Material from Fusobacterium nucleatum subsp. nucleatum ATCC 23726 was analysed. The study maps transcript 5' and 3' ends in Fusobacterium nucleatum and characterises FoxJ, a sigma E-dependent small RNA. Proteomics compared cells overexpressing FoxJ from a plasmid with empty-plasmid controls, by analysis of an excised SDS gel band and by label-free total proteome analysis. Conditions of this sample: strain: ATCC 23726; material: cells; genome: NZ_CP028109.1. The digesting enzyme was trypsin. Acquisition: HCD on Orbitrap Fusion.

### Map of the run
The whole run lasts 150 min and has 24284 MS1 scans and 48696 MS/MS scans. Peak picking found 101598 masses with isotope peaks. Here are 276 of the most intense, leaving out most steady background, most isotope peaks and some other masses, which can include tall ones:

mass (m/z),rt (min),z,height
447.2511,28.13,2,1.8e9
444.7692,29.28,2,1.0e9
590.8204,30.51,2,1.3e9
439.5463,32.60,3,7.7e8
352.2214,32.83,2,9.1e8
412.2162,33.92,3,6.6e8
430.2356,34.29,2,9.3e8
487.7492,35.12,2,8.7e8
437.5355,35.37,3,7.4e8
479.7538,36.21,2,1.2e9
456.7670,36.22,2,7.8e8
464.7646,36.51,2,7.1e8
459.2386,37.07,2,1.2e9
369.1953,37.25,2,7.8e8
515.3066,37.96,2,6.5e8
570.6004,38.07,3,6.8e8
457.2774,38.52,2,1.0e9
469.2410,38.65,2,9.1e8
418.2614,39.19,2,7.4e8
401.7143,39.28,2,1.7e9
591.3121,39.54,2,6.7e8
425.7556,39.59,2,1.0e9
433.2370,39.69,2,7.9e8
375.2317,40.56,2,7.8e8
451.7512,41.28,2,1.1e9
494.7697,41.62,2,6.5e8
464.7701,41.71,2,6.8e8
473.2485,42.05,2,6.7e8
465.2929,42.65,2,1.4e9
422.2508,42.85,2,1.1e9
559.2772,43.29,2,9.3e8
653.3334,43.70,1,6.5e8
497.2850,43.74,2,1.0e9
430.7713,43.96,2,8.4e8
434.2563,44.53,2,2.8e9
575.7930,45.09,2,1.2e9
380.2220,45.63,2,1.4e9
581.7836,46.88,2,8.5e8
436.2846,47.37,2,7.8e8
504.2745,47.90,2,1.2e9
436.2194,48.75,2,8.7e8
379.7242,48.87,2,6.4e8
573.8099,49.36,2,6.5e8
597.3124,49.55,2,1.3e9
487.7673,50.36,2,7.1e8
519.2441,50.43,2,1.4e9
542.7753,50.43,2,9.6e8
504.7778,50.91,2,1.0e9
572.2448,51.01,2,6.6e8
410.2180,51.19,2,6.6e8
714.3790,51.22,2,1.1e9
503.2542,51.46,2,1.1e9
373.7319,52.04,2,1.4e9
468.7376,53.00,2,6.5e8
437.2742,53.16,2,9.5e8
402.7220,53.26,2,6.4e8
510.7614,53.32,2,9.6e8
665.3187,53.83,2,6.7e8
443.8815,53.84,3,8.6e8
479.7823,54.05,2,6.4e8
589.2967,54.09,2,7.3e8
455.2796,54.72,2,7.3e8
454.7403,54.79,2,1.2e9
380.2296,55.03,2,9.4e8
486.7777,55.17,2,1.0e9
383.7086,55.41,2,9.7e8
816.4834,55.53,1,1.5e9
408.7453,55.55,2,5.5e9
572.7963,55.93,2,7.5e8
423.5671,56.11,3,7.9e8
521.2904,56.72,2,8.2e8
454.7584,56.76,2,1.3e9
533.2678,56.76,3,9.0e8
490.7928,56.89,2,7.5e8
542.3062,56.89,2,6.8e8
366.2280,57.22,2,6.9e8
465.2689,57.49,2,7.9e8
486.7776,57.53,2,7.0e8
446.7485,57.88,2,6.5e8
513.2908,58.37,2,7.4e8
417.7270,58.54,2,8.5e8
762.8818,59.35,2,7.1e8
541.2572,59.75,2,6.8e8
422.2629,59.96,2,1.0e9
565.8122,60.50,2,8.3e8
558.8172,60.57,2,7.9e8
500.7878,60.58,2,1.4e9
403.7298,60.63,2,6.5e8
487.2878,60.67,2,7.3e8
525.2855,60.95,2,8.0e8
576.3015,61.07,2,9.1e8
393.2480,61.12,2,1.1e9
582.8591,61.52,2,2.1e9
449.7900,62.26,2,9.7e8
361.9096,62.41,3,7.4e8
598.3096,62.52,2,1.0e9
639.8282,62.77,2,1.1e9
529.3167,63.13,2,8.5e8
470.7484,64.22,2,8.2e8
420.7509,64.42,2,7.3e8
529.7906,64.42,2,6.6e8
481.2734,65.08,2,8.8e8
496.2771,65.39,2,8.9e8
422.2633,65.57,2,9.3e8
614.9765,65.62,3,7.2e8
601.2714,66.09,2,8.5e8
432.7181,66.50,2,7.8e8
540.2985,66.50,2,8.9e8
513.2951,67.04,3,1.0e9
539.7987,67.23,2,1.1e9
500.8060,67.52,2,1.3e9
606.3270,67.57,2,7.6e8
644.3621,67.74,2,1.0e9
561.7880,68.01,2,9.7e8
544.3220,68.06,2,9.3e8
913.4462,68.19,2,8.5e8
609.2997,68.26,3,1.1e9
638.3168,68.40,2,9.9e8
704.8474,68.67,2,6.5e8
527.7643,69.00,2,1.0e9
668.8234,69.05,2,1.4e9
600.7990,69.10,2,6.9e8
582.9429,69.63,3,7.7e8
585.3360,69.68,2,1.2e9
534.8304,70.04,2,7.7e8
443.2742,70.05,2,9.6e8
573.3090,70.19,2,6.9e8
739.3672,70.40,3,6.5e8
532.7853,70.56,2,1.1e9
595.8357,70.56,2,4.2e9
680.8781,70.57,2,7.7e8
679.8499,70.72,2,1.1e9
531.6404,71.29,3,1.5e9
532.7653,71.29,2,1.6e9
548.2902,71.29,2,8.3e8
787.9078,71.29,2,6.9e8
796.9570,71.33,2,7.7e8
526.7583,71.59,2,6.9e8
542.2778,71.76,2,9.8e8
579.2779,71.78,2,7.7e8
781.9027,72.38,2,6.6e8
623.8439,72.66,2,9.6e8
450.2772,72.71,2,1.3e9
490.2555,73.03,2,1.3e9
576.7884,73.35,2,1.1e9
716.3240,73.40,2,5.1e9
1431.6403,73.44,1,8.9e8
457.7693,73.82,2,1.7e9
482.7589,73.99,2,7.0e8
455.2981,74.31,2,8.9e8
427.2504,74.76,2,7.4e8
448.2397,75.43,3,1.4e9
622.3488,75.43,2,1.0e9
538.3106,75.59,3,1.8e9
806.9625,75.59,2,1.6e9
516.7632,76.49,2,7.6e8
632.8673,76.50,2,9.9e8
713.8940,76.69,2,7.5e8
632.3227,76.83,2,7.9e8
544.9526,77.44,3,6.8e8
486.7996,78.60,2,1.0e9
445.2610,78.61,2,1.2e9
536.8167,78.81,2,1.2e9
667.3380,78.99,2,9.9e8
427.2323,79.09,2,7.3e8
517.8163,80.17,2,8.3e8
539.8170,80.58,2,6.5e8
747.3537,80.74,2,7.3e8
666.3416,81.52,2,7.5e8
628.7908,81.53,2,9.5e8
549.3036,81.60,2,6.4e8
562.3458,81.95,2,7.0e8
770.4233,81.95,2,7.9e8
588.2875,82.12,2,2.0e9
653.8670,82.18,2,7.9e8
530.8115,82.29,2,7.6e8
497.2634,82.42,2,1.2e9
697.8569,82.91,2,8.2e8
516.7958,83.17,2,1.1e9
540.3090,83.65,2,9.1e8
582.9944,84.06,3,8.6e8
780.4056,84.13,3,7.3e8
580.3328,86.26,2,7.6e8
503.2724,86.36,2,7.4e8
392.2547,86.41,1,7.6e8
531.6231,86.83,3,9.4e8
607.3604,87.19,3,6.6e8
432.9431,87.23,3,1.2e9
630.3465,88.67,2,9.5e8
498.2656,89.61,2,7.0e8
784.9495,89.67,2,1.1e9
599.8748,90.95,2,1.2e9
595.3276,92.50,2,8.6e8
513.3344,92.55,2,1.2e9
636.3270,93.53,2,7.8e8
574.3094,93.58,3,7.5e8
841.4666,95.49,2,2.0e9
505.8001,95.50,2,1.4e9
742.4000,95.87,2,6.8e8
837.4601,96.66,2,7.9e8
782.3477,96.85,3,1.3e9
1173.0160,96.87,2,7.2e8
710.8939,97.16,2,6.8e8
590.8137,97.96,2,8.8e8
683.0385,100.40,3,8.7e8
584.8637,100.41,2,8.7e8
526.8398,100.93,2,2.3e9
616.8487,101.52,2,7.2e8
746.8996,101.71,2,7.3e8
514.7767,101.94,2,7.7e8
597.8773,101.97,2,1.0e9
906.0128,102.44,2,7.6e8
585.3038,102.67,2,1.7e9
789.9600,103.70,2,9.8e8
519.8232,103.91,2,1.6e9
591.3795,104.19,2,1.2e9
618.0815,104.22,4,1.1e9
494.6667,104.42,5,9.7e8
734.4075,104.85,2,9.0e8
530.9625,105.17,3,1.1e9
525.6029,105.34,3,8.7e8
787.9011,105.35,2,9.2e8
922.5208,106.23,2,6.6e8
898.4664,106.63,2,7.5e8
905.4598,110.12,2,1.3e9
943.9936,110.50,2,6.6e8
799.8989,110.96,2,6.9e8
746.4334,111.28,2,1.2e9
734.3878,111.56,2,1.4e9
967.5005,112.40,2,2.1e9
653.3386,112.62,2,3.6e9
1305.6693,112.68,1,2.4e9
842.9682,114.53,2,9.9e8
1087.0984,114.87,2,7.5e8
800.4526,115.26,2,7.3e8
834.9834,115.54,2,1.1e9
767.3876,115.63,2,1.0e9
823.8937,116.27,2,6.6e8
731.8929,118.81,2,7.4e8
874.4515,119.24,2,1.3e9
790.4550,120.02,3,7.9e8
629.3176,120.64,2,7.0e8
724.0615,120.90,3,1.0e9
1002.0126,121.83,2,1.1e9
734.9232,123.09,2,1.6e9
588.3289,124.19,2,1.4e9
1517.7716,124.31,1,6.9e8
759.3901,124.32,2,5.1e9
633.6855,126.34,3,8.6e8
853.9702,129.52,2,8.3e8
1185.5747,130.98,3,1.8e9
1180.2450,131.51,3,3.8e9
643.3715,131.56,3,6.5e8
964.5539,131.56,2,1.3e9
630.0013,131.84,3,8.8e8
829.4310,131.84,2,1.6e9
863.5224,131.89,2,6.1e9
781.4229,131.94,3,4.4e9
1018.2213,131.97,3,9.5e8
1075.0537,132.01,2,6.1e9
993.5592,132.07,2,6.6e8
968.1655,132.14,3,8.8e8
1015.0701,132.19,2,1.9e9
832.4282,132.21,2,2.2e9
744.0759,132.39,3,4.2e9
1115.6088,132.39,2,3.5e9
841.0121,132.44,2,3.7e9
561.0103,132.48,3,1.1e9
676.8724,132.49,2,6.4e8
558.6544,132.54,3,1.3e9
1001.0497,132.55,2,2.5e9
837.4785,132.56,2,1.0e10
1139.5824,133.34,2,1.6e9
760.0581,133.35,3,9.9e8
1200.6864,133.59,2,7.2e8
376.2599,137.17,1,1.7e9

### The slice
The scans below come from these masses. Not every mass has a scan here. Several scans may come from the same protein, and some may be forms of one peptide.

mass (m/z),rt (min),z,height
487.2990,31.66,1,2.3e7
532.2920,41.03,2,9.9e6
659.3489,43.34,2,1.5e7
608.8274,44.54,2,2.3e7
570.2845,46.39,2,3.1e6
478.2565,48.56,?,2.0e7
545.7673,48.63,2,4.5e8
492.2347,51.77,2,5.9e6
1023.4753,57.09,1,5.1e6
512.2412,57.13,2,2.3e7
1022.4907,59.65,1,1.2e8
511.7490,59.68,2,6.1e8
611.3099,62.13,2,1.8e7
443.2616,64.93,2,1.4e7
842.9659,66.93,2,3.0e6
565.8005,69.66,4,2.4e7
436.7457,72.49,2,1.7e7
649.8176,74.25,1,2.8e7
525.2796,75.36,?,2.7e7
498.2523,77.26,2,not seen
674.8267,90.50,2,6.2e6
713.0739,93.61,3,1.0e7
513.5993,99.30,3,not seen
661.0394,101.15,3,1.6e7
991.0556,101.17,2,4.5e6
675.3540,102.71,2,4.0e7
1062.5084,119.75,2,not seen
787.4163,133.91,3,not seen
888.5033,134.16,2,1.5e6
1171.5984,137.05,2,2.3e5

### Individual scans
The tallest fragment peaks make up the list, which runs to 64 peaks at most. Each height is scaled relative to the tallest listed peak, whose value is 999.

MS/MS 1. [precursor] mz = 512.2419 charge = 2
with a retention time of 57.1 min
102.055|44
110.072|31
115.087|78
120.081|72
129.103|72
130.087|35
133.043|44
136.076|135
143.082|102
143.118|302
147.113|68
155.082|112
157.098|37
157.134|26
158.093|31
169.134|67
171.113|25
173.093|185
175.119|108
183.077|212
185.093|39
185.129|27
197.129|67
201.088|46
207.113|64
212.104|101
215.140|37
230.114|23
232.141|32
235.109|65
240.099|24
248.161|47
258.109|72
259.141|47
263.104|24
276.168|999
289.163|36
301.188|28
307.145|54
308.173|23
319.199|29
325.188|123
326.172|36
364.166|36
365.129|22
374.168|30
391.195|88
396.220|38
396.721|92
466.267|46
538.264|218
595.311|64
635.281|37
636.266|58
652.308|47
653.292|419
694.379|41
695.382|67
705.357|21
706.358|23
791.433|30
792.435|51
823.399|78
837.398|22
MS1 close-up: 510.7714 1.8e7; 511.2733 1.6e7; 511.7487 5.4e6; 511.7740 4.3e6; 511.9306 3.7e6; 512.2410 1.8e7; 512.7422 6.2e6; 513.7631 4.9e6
Best match: EAGIN[Deamidated]FDTR (99%)
Matched peaks:
* 102.055 = a1
* 120.081 = imm. F
* 143.118 = internal GI-CO
* 158.093 = y1-NH3
* 171.113 = internal GI
* 173.093 = a2
* 175.119 = y1
* 183.077 = b2-H2O
* 201.088 = b2
* 230.114 = a3
* 235.109 = internal N[Deamidated]F-CO
* 240.099 = b3-H2O
* 258.109 = b3
* 259.141 = y2-NH3
* 263.104 = internal N[Deamidated]F
* 276.168 = y2
* 374.168 = y3-NH3
* 391.195 = y3
* 538.264 = y4
* 635.281 = y5-H2O
* 636.266 = y5-NH3
* 653.292 = y5
* 823.399 = y7

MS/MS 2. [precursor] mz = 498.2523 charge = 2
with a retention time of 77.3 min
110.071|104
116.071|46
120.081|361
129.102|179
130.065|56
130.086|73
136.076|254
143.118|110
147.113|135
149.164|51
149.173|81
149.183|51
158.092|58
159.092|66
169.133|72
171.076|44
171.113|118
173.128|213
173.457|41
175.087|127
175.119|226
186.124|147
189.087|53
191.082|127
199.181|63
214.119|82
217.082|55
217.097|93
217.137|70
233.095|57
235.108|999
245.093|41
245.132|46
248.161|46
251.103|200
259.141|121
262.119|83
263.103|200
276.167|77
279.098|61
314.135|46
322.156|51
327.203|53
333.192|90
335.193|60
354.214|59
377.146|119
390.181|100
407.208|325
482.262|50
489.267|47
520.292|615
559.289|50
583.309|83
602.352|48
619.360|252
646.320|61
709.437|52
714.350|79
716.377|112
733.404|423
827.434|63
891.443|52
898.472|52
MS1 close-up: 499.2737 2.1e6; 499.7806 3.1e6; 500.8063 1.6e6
Best match: DFNVIMTR (99%)
Matched peaks:
* 120.081 = imm. F
* 158.092 = y1-NH3
* 175.119 = y1
* 186.124 = internal NV-CO
* 214.119 = internal NV
* 217.137 = internal IM-CO
* 233.095 = internal MT
* 235.108 = a2
* 245.093 = b2-H2O
* 245.132 = internal IM
* 259.141 = y2-NH3
* 262.119 = internal FN
* 263.103 = b2
* 276.167 = y2
* 327.203 = internal NVI
* 377.146 = b3
* 390.181 = y3-NH3
* 407.208 = y3
* 520.292 = y4
* 619.360 = y5
* 716.377 = y6-NH3
* 733.404 = y6

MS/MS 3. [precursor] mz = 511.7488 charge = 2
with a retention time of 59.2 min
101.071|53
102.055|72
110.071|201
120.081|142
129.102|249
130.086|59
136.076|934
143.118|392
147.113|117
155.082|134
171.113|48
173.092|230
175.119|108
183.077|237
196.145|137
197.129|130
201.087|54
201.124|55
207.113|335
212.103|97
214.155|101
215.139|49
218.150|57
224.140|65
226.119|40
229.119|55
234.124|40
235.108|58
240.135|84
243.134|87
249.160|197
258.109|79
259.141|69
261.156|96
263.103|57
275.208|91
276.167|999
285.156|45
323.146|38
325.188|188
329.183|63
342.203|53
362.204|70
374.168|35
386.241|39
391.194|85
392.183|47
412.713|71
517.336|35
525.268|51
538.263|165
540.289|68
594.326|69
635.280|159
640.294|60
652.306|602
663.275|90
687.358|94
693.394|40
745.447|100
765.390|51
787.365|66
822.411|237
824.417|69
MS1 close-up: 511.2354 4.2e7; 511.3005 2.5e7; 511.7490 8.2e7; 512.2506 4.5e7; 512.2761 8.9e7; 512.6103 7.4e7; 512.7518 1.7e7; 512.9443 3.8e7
Against scan 1, this peptide measures about 0.99 Da lighter. Shared peaks include scan 1's b2, b3, y1, y2, y3 and y4. Shifted by that mass: that scan's y5 to 652.306, y7 to 822.411.
Best match: EAGINFDTR (99%)
Matched peaks:
* 102.055 = a1
* 120.081 = imm. F
* 173.092 = a2
* 175.119 = y1
* 183.077 = b2-H2O
* 201.087 = b2
* 258.109 = b3
* 259.141 = y2-NH3
* 276.167 = y2
* 285.156 = internal GIN
* 374.168 = y3-NH3
* 391.194 = y3
* 538.263 = y4
* 635.280 = y5-NH3
* 652.306 = y5
* 765.390 = y6
* 822.411 = y7

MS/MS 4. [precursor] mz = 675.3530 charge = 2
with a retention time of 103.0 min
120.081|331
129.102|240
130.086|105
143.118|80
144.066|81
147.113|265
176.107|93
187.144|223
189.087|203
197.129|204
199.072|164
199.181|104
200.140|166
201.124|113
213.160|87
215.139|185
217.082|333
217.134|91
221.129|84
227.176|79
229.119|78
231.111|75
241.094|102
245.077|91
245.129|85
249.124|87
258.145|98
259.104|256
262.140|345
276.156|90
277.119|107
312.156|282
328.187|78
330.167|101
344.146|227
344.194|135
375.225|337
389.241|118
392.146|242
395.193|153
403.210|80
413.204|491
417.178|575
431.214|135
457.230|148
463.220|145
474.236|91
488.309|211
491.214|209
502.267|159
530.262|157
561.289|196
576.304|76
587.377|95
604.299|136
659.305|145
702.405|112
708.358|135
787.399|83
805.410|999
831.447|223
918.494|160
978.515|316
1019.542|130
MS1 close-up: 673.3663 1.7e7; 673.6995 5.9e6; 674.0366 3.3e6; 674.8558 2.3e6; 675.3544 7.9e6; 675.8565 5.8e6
Best match: GSNLFEDVIIDK (99%)
Matched peaks:
* 120.081 = imm. F
* 129.102 = y1-H2O
* 130.086 = y1-NH3
* 147.113 = y1
* 231.111 = a3
* 241.094 = b3-H2O
* 259.104 = b3
* 262.140 = y2
* 328.187 = internal DVI
* 344.146 = internal EDV
* 375.225 = y3
* 392.146 = internal FED
* 457.230 = internal EDVI
* 488.309 = y4
* 491.214 = internal FEDV
* 587.377 = y5
* 702.405 = y6
* 831.447 = y7
* 978.515 = y8
Looks chimeric with: DTLTLPFGDIEK [z=2] - b2 217.082, y2 276.156, b3 330.167, y3 389.241, b4 431.214, y5 561.289, y6 708.358, y7 805.410, y8 918.494, y9 1019.542

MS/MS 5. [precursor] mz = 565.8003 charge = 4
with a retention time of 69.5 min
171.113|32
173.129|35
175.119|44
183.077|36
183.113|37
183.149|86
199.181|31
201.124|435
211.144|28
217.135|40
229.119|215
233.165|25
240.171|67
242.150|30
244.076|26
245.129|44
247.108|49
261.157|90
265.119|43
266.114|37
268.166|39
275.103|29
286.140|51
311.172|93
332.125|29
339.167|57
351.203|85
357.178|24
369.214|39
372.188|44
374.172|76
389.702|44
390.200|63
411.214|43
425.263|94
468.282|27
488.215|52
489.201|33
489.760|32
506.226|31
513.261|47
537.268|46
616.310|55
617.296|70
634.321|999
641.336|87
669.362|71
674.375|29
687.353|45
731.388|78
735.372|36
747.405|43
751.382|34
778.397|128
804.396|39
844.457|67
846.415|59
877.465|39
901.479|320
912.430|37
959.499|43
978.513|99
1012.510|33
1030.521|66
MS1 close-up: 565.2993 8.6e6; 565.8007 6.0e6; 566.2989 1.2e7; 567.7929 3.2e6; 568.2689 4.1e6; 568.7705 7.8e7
Best match: no reliable match

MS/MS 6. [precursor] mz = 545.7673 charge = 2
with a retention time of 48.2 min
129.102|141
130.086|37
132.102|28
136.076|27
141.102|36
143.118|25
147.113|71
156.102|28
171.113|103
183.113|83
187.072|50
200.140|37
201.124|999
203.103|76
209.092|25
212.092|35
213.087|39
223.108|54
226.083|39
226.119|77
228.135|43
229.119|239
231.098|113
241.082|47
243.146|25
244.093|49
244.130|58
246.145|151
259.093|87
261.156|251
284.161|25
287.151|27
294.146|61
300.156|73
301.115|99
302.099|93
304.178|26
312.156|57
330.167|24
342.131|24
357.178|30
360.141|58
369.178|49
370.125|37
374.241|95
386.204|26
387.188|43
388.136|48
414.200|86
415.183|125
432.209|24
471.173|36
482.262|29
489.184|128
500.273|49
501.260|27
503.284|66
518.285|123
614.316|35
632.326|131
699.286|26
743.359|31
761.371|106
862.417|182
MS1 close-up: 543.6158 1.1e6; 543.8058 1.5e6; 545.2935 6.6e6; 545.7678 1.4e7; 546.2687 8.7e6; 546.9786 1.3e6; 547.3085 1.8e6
Best match: DLTEEEINK (99%)
Matched peaks:
* 129.102 = y1-H2O
* 130.086 = y1-NH3
* 147.113 = y1
* 200.140 = internal IN-CO
* 201.124 = a2
* 203.103 = internal TE-CO
* 213.087 = internal TE-H2O
* 228.135 = internal IN
* 229.119 = b2
* 231.098 = internal TE
* 241.082 = internal EE-H2O
* 243.146 = y2-H2O
* 244.130 = y2-NH3
* 259.093 = internal EE
* 261.156 = y2
* 312.156 = b3-H2O
* 330.167 = b3
* 342.131 = internal TEE-H2O
* 357.178 = internal EIN
* 360.141 = internal TEE
* 370.125 = internal EEE-H2O
* 374.241 = y3
* 388.136 = internal EEE
* 489.184 = internal TEEE
* 503.284 = y4
* 614.316 = y5-H2O
* 632.326 = y5
* 699.286 = b6-H2O
* 743.359 = y6-H2O
* 761.371 = y6
* 862.417 = y7

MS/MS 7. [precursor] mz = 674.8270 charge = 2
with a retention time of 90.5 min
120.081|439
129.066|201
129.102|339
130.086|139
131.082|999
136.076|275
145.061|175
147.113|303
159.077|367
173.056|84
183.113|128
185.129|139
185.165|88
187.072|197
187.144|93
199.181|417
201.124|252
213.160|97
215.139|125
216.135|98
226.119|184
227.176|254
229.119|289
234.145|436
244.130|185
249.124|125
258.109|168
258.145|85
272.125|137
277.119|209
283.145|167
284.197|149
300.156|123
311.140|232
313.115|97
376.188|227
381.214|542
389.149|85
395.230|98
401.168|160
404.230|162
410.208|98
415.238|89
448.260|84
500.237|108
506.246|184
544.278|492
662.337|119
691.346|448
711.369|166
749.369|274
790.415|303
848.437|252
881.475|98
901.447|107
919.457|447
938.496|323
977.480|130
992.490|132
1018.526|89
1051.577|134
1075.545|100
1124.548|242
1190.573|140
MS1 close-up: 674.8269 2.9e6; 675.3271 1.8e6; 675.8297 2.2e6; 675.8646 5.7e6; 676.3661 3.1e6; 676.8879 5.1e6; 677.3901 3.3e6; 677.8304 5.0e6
Best match: SAN[Deamidated]GVEVFYFSK (90%)
Matched peaks:
* 120.081 = imm. F
* 129.102 = y1-H2O
* 130.086 = y1-NH3
* 131.082 = a2
* 136.076 = imm. Y
* 145.061 = internal N[Deamidated]G-CO
* 147.113 = y1
* 159.077 = b2
* 173.056 = internal N[Deamidated]G
* 187.072 = internal AN[Deamidated]
* 201.124 = internal VE-CO
* 216.135 = y2-H2O
* 229.119 = internal VE
* 234.145 = y2
* 272.125 = internal N[Deamidated]GV
* 283.145 = internal FY-CO
* 311.140 = internal FY
* 313.115 = b4-H2O
* 376.188 = internal EVF
* 381.214 = y3
* 401.168 = internal N[Deamidated]GVE
* 410.208 = internal VFY
* 544.278 = y4
* 691.346 = y5
* 790.415 = y6
* 901.447 = y7-H2O
* 919.457 = y7
* 1018.526 = y8
* 1075.545 = y9
* 1190.573 = y10

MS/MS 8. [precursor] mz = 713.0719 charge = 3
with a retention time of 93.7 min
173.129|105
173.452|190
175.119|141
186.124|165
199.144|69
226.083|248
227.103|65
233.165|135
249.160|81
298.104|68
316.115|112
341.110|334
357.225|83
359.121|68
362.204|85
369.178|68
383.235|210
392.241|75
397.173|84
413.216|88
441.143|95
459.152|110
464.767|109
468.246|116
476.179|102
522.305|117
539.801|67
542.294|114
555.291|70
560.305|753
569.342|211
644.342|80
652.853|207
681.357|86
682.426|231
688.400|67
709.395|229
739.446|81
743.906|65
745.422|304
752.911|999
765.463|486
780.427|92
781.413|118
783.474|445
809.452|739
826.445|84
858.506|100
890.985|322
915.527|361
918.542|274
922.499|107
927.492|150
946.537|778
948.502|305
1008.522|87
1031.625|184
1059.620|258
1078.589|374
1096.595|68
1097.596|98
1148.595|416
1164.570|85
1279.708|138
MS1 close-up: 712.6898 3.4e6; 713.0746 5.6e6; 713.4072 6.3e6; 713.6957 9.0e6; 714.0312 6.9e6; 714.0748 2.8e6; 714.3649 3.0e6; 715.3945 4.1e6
Best match: RVEIALTYIYGIGKPTSQK (99%)
Matched peaks:
* 186.124 = internal GK
* 357.225 = a3
* 362.204 = y3
* 383.235 = b7-H2O++
* 392.241 = b7++
* 464.767 = b8-H2O++
* 539.801 = y10++
* 542.294 = y5-H2O
* 560.305 = y5
* 569.342 = b5
* 682.426 = b6
* 688.400 = y6
* 745.422 = y7
* 765.463 = b7-H2O
* 783.474 = b7
* 858.506 = y8
* 915.527 = y9
* 918.542 = a8
* 946.537 = b8
* 1031.625 = a9
* 1059.620 = b9
* 1078.589 = y10
* 1279.708 = b11
Looks chimeric with: ENDYLSIRPEIGTELAYR [z=3] - y1 175.119, b3 359.121, y4 522.305, y8 922.499, y10 1148.595

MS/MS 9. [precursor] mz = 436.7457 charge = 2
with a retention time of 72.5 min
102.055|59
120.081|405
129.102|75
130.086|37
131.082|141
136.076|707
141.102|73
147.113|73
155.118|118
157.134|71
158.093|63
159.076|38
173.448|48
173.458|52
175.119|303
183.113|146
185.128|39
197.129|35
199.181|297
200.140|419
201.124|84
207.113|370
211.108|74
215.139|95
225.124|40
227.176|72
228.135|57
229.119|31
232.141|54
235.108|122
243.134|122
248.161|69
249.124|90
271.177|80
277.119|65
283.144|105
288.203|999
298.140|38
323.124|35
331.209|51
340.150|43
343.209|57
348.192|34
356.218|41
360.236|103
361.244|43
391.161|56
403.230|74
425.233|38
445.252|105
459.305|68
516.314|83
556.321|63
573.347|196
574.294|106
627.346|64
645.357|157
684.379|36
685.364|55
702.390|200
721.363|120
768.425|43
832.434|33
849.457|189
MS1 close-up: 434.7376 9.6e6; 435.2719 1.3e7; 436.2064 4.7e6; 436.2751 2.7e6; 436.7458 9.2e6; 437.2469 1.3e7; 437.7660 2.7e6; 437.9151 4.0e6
Best match: NLELDIR (98%)
Matched peaks:
* 102.055 = imm. E
* 158.093 = y1-NH3
* 175.119 = y1
* 200.140 = a2
* 211.108 = b2-NH3
* 228.135 = b2
* 271.177 = y2-NH3
* 288.203 = y2
* 340.150 = b3-NH3
* 356.218 = internal LEL
* 403.230 = y3
* 516.314 = y4
* 627.346 = y5-H2O
* 645.357 = y5
Looks chimeric with: IIAYFENVGRK [z=3] - y1 147.113, b2 227.176, y3 360.236, y4 459.305, y5 573.347, y6 702.390, y7 849.457

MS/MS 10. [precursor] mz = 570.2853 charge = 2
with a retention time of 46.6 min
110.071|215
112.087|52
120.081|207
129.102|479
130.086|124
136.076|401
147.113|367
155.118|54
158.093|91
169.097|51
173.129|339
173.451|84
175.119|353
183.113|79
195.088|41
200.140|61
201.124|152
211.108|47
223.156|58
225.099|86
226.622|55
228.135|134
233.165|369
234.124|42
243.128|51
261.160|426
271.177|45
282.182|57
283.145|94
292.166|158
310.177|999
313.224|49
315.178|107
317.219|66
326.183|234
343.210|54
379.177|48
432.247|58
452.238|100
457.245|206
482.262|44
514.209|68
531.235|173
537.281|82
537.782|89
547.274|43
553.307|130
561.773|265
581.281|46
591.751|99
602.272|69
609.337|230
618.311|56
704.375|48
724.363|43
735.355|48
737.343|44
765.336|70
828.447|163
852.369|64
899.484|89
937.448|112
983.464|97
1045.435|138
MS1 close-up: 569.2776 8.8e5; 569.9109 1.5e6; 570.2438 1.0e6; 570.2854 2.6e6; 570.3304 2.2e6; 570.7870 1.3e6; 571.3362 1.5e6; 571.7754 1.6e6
Best match: RMQDAYSLR (99%)
Matched peaks:
* 112.087 = imm. R-NH3
* 136.076 = imm. Y
* 158.093 = y1-NH3
* 175.119 = y1
* 271.177 = y2-NH3
* 514.209 = b4-NH3
* 531.235 = b4
* 561.773 = parent-NH3++
* 602.272 = b5
* 609.337 = y5
* 724.363 = y6
* 737.343 = a6
* 765.336 = b6
* 852.369 = b7
* 983.464 = y8

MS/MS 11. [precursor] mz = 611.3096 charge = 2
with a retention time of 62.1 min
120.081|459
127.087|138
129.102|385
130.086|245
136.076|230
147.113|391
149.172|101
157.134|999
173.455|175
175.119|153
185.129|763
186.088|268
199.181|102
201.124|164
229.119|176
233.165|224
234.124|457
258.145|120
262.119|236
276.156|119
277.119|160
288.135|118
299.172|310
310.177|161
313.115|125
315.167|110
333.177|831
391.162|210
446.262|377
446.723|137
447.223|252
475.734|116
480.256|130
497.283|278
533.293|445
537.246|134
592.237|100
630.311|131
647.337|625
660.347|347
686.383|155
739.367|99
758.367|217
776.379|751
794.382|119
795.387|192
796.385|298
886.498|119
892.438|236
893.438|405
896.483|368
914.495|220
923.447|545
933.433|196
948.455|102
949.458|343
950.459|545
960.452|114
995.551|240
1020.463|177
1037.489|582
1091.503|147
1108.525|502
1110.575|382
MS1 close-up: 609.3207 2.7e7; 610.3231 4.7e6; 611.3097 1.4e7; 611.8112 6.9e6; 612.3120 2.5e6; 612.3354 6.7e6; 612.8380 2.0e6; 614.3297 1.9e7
Best match: IANFENSIGEK (99%)
Matched peaks:
* 120.081 = imm. F
* 129.102 = y1-H2O
* 130.086 = y1-NH3
* 147.113 = y1
* 157.134 = a2
* 185.129 = b2
* 186.088 = internal AN
* 201.124 = internal SI
* 234.124 = internal NF-CO
* 258.145 = y2-H2O
* 262.119 = internal NF
* 276.156 = y2
* 277.119 = internal FE
* 299.172 = b3
* 315.167 = y3-H2O
* 333.177 = y3
* 391.162 = internal NFE
* 446.262 = y4
* 533.293 = y5
* 630.311 = y6-NH3
* 647.337 = y6
* 758.367 = y7-H2O
* 776.379 = y7
* 923.447 = y8
* 1020.463 = y9-NH3
* 1037.489 = y9
* 1091.503 = y10-NH3
* 1108.525 = y10

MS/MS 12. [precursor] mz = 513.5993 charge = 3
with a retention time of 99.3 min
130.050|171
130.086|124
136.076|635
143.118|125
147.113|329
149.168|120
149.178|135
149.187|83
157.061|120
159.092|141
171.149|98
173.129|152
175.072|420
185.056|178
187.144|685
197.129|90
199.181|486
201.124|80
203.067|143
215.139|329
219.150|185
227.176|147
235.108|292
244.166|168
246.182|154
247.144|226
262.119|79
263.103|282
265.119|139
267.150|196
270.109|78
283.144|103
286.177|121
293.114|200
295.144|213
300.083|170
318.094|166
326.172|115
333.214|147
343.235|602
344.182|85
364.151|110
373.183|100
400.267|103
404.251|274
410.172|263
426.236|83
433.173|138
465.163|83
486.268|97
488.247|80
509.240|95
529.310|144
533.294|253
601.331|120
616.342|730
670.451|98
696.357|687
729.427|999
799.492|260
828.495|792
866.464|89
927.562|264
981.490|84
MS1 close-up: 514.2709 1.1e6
Best match: DSDFFVVLSERPK (99%)
Matched peaks:
* 130.086 = y1-NH3
* 147.113 = y1
* 175.072 = a2
* 185.056 = b2-H2O
* 203.067 = b2
* 244.166 = y2
* 300.083 = b3-H2O
* 318.094 = b3
* 373.183 = internal SER
* 400.267 = y3
* 410.172 = internal DFF
* 465.163 = b4
* 486.268 = internal LSER
* 509.240 = internal DFFV
* 529.310 = y4
* 616.342 = y5
* 729.427 = y6
* 828.495 = y7
* 927.562 = y8

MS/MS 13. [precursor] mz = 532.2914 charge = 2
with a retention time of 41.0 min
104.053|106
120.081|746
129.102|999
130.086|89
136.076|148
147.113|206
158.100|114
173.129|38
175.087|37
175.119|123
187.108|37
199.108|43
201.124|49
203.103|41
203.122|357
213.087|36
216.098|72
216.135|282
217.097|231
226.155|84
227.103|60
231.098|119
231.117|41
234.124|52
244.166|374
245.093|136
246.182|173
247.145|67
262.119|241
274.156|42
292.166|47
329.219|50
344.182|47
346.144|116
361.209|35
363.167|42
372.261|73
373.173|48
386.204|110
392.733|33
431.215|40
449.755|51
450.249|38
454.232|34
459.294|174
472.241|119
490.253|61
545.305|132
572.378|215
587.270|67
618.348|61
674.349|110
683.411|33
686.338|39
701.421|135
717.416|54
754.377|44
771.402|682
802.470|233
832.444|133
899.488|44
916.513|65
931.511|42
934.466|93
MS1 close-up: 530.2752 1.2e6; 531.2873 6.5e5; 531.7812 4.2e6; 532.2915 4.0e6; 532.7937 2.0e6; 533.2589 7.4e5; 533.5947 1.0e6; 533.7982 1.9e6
Best match: FNTEISKPK (99%)
Matched peaks:
* 120.081 = imm. F
* 129.102 = y1-H2O
* 130.086 = y1-NH3
* 147.113 = y1
* 226.155 = y2-H2O
* 234.124 = a2
* 244.166 = y2
* 245.093 = b2-NH3
* 262.119 = b2
* 329.219 = internal ISK
* 344.182 = internal TEI
* 346.144 = b3-NH3
* 363.167 = b3
* 372.261 = y3
* 392.733 = y7-H2O++
* 431.215 = internal TEIS
* 449.755 = y8-H2O++
* 450.249 = y8-NH3++
* 459.294 = y4
* 572.378 = y5
* 683.411 = y6-H2O
* 701.421 = y6
* 802.470 = y7
* 899.488 = y8-NH3
* 916.513 = y8

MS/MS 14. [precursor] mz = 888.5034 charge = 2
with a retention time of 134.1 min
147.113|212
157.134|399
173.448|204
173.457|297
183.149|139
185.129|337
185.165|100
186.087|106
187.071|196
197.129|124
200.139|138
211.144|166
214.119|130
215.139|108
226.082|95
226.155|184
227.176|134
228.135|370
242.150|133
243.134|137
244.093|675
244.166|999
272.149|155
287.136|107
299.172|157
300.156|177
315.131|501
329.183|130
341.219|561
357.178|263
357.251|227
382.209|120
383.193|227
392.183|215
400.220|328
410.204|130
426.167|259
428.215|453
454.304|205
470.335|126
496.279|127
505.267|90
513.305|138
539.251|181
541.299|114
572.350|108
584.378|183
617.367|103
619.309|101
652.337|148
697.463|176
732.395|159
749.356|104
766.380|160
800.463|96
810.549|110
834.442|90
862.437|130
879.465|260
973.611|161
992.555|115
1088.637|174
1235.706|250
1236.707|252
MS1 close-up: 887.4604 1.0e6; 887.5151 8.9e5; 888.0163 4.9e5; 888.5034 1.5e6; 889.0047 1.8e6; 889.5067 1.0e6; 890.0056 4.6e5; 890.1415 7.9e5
Best match: LAGGEIFDYILNLLPK (95%)
Matched peaks:
* 147.113 = y1
* 157.134 = a2
* 185.129 = b2
* 186.087 = internal AGG
* 226.082 = internal GGE-H2O
* 226.155 = y2-H2O
* 242.150 = b3
* 244.093 = internal GGE
* 244.166 = y2
* 299.172 = b4
* 300.156 = internal GEI
* 315.131 = internal AGGE
* 341.219 = internal ILN
* 357.178 = internal GGEI
* 357.251 = y3
* 392.183 = internal DYI
* 400.220 = a5
* 410.204 = b5-H2O
* 426.167 = internal FDY
* 428.215 = b5
* 454.304 = internal ILNL
* 470.335 = y4
* 505.267 = internal DYIL
* 513.305 = a6
* 539.251 = internal IFDY
* 541.299 = b6
* 584.378 = y5
* 697.463 = y6
* 810.549 = y7
* 973.611 = y8
* 1088.637 = y9
* 1235.706 = y10
* 1236.707 = y10 isotope

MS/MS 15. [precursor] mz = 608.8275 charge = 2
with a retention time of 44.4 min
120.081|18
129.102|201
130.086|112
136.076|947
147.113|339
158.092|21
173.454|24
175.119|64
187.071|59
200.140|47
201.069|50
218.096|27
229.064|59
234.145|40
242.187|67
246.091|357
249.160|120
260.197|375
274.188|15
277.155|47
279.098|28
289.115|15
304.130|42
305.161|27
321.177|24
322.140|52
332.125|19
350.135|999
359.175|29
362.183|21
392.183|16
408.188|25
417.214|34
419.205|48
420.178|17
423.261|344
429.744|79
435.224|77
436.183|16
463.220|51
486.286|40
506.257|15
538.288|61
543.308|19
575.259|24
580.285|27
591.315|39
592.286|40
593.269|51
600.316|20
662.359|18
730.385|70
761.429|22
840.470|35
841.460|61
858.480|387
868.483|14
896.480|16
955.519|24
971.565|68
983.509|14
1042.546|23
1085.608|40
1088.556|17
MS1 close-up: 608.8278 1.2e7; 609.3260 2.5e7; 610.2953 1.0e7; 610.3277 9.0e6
Best match: MNLPVRGQSSK (99%)
Matched peaks:
* 129.102 = y1-H2O
* 130.086 = y1-NH3
* 147.113 = y1
* 218.096 = a2
* 229.064 = b2-NH3
* 234.145 = y2
* 246.091 = b2
* 321.177 = y3
* 359.175 = b3
* 429.744 = y8++
* 486.286 = y9++
* 506.257 = y5
* 543.308 = y10++
* 600.316 = parent-NH3++
* 662.359 = y6
* 761.429 = y7
* 840.470 = y8-H2O
* 841.460 = y8-NH3
* 858.480 = y8
* 868.483 = a8
* 896.480 = b8
* 955.519 = a9
* 971.565 = y9
* 983.509 = b9
* 1085.608 = y10

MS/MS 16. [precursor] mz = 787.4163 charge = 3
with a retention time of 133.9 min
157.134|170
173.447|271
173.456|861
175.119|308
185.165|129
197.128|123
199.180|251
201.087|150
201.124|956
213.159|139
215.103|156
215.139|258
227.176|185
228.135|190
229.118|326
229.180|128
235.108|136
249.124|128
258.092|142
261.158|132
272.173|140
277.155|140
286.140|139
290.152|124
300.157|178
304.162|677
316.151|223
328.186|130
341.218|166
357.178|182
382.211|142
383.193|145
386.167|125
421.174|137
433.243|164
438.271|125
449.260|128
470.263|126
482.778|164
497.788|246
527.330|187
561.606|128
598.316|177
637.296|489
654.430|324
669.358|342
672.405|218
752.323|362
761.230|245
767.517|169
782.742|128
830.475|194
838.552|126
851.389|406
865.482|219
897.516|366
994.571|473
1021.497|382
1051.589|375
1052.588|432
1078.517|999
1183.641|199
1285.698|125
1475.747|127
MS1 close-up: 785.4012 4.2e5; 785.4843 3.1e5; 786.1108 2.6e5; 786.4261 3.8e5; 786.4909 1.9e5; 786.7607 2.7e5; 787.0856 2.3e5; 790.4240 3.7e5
Best match: QADIVAALTVDALGGIVDAFDER selected as M+1 (90%)
Matched peaks:
* 175.119 = y1
* 228.135 = internal LGG
* 286.140 = internal VDA
* 300.157 = internal ADI
* 304.162 = y2
* 316.151 = internal TVD
* 328.186 = internal DIV
* 341.218 = internal LGGI
* 357.178 = internal DALG
* 598.316 = b6
* 637.296 = y5
* 669.358 = b7
* 752.323 = y6
* 851.389 = y7
* 865.482 = b9-H2O
* 1021.497 = y9
* 1078.517 = y10

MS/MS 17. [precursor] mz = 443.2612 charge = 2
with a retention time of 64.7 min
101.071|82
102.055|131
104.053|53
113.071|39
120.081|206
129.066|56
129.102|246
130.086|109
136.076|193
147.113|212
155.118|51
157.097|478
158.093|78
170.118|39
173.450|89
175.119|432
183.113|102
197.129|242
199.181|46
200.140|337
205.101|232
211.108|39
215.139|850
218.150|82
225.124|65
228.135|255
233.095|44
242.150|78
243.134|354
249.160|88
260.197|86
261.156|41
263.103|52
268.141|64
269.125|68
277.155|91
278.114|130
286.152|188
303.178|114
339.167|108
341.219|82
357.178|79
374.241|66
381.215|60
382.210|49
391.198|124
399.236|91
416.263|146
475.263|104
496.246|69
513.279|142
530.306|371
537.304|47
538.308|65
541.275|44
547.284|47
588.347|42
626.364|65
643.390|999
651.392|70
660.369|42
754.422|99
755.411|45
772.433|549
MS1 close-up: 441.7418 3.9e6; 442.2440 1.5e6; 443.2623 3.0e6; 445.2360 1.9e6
Best match: IELNLQR (99%)
Matched peaks:
* 101.071 = imm. Q
* 102.055 = imm. E
* 158.093 = y1-NH3
* 175.119 = y1
* 200.140 = internal LN-CO
* 215.139 = a2
* 225.124 = b2-H2O
* 228.135 = internal LN
* 242.150 = internal LQ
* 243.134 = b2
* 286.152 = y2-NH3
* 303.178 = y2
* 339.167 = internal ELN-H2O
* 341.219 = internal LNL
* 357.178 = internal ELN
* 399.236 = y3-NH3
* 416.263 = y3
* 513.279 = y4-NH3
* 530.306 = y4
* 626.364 = y5-NH3
* 643.390 = y5
* 754.422 = y6-H2O
* 755.411 = y6-NH3
* 772.433 = y6

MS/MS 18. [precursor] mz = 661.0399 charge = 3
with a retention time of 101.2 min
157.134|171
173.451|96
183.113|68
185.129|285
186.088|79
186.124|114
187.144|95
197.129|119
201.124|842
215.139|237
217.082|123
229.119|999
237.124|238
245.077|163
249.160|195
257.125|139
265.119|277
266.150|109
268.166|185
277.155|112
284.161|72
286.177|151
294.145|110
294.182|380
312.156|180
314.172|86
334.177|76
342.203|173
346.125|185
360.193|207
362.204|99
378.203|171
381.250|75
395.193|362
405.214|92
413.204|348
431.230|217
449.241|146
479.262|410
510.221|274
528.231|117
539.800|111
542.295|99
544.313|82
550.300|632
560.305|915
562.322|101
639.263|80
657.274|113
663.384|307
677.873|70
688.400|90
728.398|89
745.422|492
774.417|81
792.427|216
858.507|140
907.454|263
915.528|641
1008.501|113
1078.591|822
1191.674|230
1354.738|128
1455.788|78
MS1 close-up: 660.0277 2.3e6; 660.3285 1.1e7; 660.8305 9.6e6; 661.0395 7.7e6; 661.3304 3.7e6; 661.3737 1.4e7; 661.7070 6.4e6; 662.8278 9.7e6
Against scan 8, the neutral mass is about 156.10 Da lighter. The peaks in common include that scan's y3, y5, y6, y7, y8, y9, y10 and y10++.
Best match: VEIALTYIYGIGKPTSQK (99%)
Matched peaks:
* 157.134 = internal IA-CO
* 185.129 = internal IA
* 186.124 = internal GK
* 187.144 = internal LT-CO
* 197.129 = internal LT-H2O
* 201.124 = a2
* 215.139 = internal LT
* 229.119 = b2
* 237.124 = internal TY-CO
* 249.160 = internal YI-CO
* 265.119 = internal TY
* 268.166 = internal ALT-H2O
* 277.155 = internal YI
* 286.177 = internal ALT
* 314.172 = internal EIA
* 334.177 = internal IYG
* 342.203 = b3
* 360.193 = internal LTY-H2O
* 362.204 = y3
* 378.203 = internal LTY
* 449.241 = internal ALTY
* 539.800 = y10++
* 542.295 = y5-H2O
* 560.305 = y5
* 677.873 = y12++
* 688.400 = y6
* 728.398 = y13++
* 745.422 = y7
* 858.507 = y8
* 915.528 = y9
* 1078.591 = y10
* 1191.674 = y11
* 1354.738 = y12
* 1455.788 = y13

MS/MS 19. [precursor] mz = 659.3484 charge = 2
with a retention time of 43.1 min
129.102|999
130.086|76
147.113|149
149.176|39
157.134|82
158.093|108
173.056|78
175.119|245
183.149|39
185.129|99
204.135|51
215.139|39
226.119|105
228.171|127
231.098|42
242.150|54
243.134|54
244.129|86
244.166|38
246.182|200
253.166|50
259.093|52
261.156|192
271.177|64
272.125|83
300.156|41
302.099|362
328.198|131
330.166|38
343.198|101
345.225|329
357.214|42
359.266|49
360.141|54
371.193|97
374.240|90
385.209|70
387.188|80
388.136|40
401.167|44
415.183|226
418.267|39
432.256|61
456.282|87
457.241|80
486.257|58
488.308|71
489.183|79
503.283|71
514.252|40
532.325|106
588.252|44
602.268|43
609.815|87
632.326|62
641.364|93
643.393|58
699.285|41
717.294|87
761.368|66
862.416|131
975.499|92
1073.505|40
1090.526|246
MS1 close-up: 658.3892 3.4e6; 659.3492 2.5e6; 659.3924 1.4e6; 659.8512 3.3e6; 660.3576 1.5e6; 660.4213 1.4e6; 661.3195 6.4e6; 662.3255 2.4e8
Compared with scan 6, this peptide measures about 227.16 Da heavier. Shared peaks include that scan's y1, y2, y3, y4, y5, y6 and y7. Moved by the same mass: that scan's b2 to 456.282 (b4 here).
Best match: VKDLTEEEINK (99%)
Matched peaks:
* 129.102 = y1-H2O
* 130.086 = y1-NH3
* 147.113 = y1
* 228.171 = b2
* 244.129 = y2-NH3
* 261.156 = y2
* 330.166 = internal DLT
* 343.198 = b3
* 357.214 = y3-NH3
* 360.141 = internal TEE
* 374.240 = y3
* 388.136 = internal EEE
* 456.282 = b4
* 486.257 = y4-NH3
* 489.183 = internal TEEE
* 503.283 = y4
* 609.815 = y10++
* 632.326 = y5
* 761.368 = y6
* 862.416 = y7
* 975.499 = y8
* 1073.505 = y9-NH3
* 1090.526 = y9

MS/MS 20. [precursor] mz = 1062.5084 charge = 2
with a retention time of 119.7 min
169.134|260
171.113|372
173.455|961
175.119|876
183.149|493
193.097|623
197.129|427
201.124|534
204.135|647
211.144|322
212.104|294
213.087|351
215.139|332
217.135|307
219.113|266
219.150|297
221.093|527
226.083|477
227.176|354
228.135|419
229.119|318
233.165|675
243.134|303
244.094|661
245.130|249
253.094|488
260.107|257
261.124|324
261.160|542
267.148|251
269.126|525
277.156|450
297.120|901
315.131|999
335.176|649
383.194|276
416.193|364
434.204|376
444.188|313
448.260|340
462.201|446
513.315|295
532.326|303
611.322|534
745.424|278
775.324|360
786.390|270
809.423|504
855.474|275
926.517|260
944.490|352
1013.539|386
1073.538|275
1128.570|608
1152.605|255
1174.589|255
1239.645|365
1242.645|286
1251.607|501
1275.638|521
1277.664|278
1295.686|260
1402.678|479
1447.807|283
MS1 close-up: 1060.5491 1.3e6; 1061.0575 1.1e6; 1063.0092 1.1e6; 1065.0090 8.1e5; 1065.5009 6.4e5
Best match: ENAFFINNTEGYLYLMGK (99%)
Matched peaks:
* 204.135 = y2
* 226.083 = b2-H2O
* 244.094 = b2
* 297.120 = b3-H2O
* 315.131 = b3
* 335.176 = y3
* 434.204 = a4
* 444.188 = b4-H2O
* 448.260 = y4
* 462.201 = b4
* 611.322 = y5
* 944.490 = y8
* 1073.538 = y9
* 1174.589 = y10
* 1402.678 = y12

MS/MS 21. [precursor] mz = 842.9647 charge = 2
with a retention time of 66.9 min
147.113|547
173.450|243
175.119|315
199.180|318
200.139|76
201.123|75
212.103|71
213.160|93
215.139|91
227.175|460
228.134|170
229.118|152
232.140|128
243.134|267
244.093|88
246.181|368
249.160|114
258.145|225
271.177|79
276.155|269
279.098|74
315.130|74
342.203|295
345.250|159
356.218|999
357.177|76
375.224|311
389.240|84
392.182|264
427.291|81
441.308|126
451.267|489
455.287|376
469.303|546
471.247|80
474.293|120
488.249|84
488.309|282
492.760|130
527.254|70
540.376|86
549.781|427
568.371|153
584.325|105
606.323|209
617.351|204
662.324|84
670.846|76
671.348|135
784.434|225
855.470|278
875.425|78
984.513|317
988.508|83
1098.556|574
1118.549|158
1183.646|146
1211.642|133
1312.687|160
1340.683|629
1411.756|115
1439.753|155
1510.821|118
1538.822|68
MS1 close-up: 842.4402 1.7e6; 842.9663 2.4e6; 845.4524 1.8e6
Best match: INRETGLAENIEVVK (98%)
Matched peaks:
* 147.113 = y1
* 200.139 = a2
* 228.134 = b2
* 246.181 = y2
* 315.130 = internal AEN
* 342.203 = internal IEV
* 345.250 = y3
* 357.177 = internal ENI
* 474.293 = y4
* 492.760 = b9++
* 549.781 = b10++
* 606.323 = b11++
* 670.846 = b12++
* 671.348 = b6
* 784.434 = b7
* 855.470 = b8
* 984.513 = b9
* 1098.556 = b10
* 1183.646 = a11
* 1211.642 = b11
* 1312.687 = a12
* 1340.683 = b12
* 1411.756 = a13
* 1439.753 = b13
* 1510.821 = a14
* 1538.822 = b14

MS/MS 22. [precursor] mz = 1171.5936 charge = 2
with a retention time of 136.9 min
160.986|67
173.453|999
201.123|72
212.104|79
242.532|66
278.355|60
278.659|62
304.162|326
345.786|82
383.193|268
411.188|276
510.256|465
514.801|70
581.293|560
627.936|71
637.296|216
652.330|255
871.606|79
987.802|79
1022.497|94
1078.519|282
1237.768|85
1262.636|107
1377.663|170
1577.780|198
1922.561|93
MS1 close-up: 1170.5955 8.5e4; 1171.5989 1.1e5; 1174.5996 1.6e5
Best match: [Gln->pyro-Glu]-QADIVAALTVDALGGIVDAFDER (90%)
Matched peaks:
* 201.123 = internal TV
* 304.162 = y2
* 383.193 = a4
* 411.188 = b4
* 510.256 = b5
* 581.293 = b6
* 637.296 = y5
* 652.330 = b7
* 1078.519 = y10
* 1262.636 = y12
* 1377.663 = y13
* 1577.780 = y15

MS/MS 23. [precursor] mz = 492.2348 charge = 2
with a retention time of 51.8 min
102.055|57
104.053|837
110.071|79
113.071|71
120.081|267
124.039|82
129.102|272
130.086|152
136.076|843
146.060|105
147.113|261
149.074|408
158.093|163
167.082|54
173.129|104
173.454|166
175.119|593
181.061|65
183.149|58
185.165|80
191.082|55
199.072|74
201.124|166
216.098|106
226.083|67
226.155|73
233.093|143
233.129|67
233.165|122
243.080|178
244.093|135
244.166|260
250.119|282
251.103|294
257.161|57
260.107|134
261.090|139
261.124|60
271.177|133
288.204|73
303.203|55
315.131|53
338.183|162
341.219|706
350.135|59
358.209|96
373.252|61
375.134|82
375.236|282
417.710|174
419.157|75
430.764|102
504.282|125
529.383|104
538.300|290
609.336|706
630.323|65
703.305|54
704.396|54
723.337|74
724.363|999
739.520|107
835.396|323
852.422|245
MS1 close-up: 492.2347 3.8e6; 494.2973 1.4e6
Relative to scan 10, the neutral mass is about 156.10 Da lighter. Recurring here: scan 10's y1, y5 and y6. Moved by the same mass: that scan's b4 to 375.134 (b3 here).
Best match: MQDAYSLR (99%)
Matched peaks:
* 104.053 = imm. M
* 136.076 = imm. Y
* 158.093 = y1-NH3
* 173.129 = internal SL-CO
* 175.119 = y1
* 201.124 = internal SL
* 216.098 = internal QD-CO
* 233.093 = internal YS-H2O
* 243.080 = b2-NH3
* 244.093 = internal QD
* 251.103 = internal YS
* 260.107 = b2
* 271.177 = y2-NH3
* 288.204 = y2
* 315.131 = internal QDA
* 350.135 = internal DAY
* 358.209 = y3-NH3
* 375.134 = b3
* 375.236 = y3
* 417.710 = y7-H2O++
* 538.300 = y4
* 609.336 = y5
* 724.363 = y6
* 835.396 = y7-NH3
* 852.422 = y7

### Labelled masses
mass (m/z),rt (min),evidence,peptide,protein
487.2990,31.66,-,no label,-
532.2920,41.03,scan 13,FNTEISKPK,"Permease, YjgP/YjgQ family (D5RAD0)"
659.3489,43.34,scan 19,VKDLTEEEINK,rpsM
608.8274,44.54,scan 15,MNLPVRGQSSK,rpsM
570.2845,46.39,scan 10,RMQDAYSLR,hutH2
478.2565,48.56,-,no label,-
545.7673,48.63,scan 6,DLTEEEINK,rpsM
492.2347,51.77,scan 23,MQDAYSLR,hutH2
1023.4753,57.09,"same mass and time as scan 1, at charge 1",EAGIN[Deamidated]FDTR,rpsM
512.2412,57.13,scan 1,EAGIN[Deamidated]FDTR,rpsM
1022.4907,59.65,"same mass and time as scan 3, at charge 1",EAGINFDTR,rpsM
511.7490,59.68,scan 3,EAGINFDTR,rpsM
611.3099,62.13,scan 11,IANFENSIGEK,amiD3
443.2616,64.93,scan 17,IELNLQR,amiD3
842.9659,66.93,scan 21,INRETGLAENIEVVK,"Permease, YjgP/YjgQ family (D5RAD0)"
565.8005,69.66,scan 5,no label,-
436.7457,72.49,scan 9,NLELDIR,amiD3
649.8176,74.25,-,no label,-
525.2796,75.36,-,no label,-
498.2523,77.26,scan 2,DFNVIMTR,amiD3
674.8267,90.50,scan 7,SAN[Deamidated]GVEVFYFSK,amiD3
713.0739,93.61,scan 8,RVEIALTYIYGIGKPTSQK,rpsM
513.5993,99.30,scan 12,DSDFFVVLSERPK,amiD3
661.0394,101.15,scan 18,VEIALTYIYGIGKPTSQK,rpsM
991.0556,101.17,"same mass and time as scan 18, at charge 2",VEIALTYIYGIGKPTSQK,rpsM
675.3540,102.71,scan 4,GSNLFEDVIIDK,amiD3
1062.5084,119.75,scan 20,ENAFFINNTEGYLYLMGK,"Permease, YjgP/YjgQ family (D5RAD0)"
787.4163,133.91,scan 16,QADIVAALTVDALGGIVDAFDER selected as M+1,a variant or close relative of hutH2
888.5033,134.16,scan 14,LAGGEIFDYILNLLPK,"Permease, YjgP/YjgQ family (D5RAD0)"
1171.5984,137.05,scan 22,[Gln->pyro-Glu]-QADIVAALTVDALGGIVDAFDER,a variant or close relative of hutH2

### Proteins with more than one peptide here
- Scans 1, 3, 6, 8, 15, 18 and 19: 6 peptides of Small ribosomal subunit protein uS13 (rpsM, Q8RE41). These scans cover residues 14-32, 36-55 and 93-103 of its 118 residues.
- Scans 2, 4, 7, 9, 11, 12 and 17: 7 peptides of N-acetylmuramoyl-L-alanine amidase (amiD3, D5RBU0). These scans cover residues 28-46, 72-78, 124-144, 166-177 and 186-196 of its 297 residues.
- Scans 10, 16, 22 and 23: 3 peptides of Histidine ammonia-lyase 2 (hutH2, Q8RDU4) or of its close relatives.
- Scans 13, 14, 20 and 21: 4 peptides of Permease, YjgP/YjgQ family (HMPREF0397_0165, D5RAD0). These scans cover residues 45-60 and 149-190 of its 363 residues.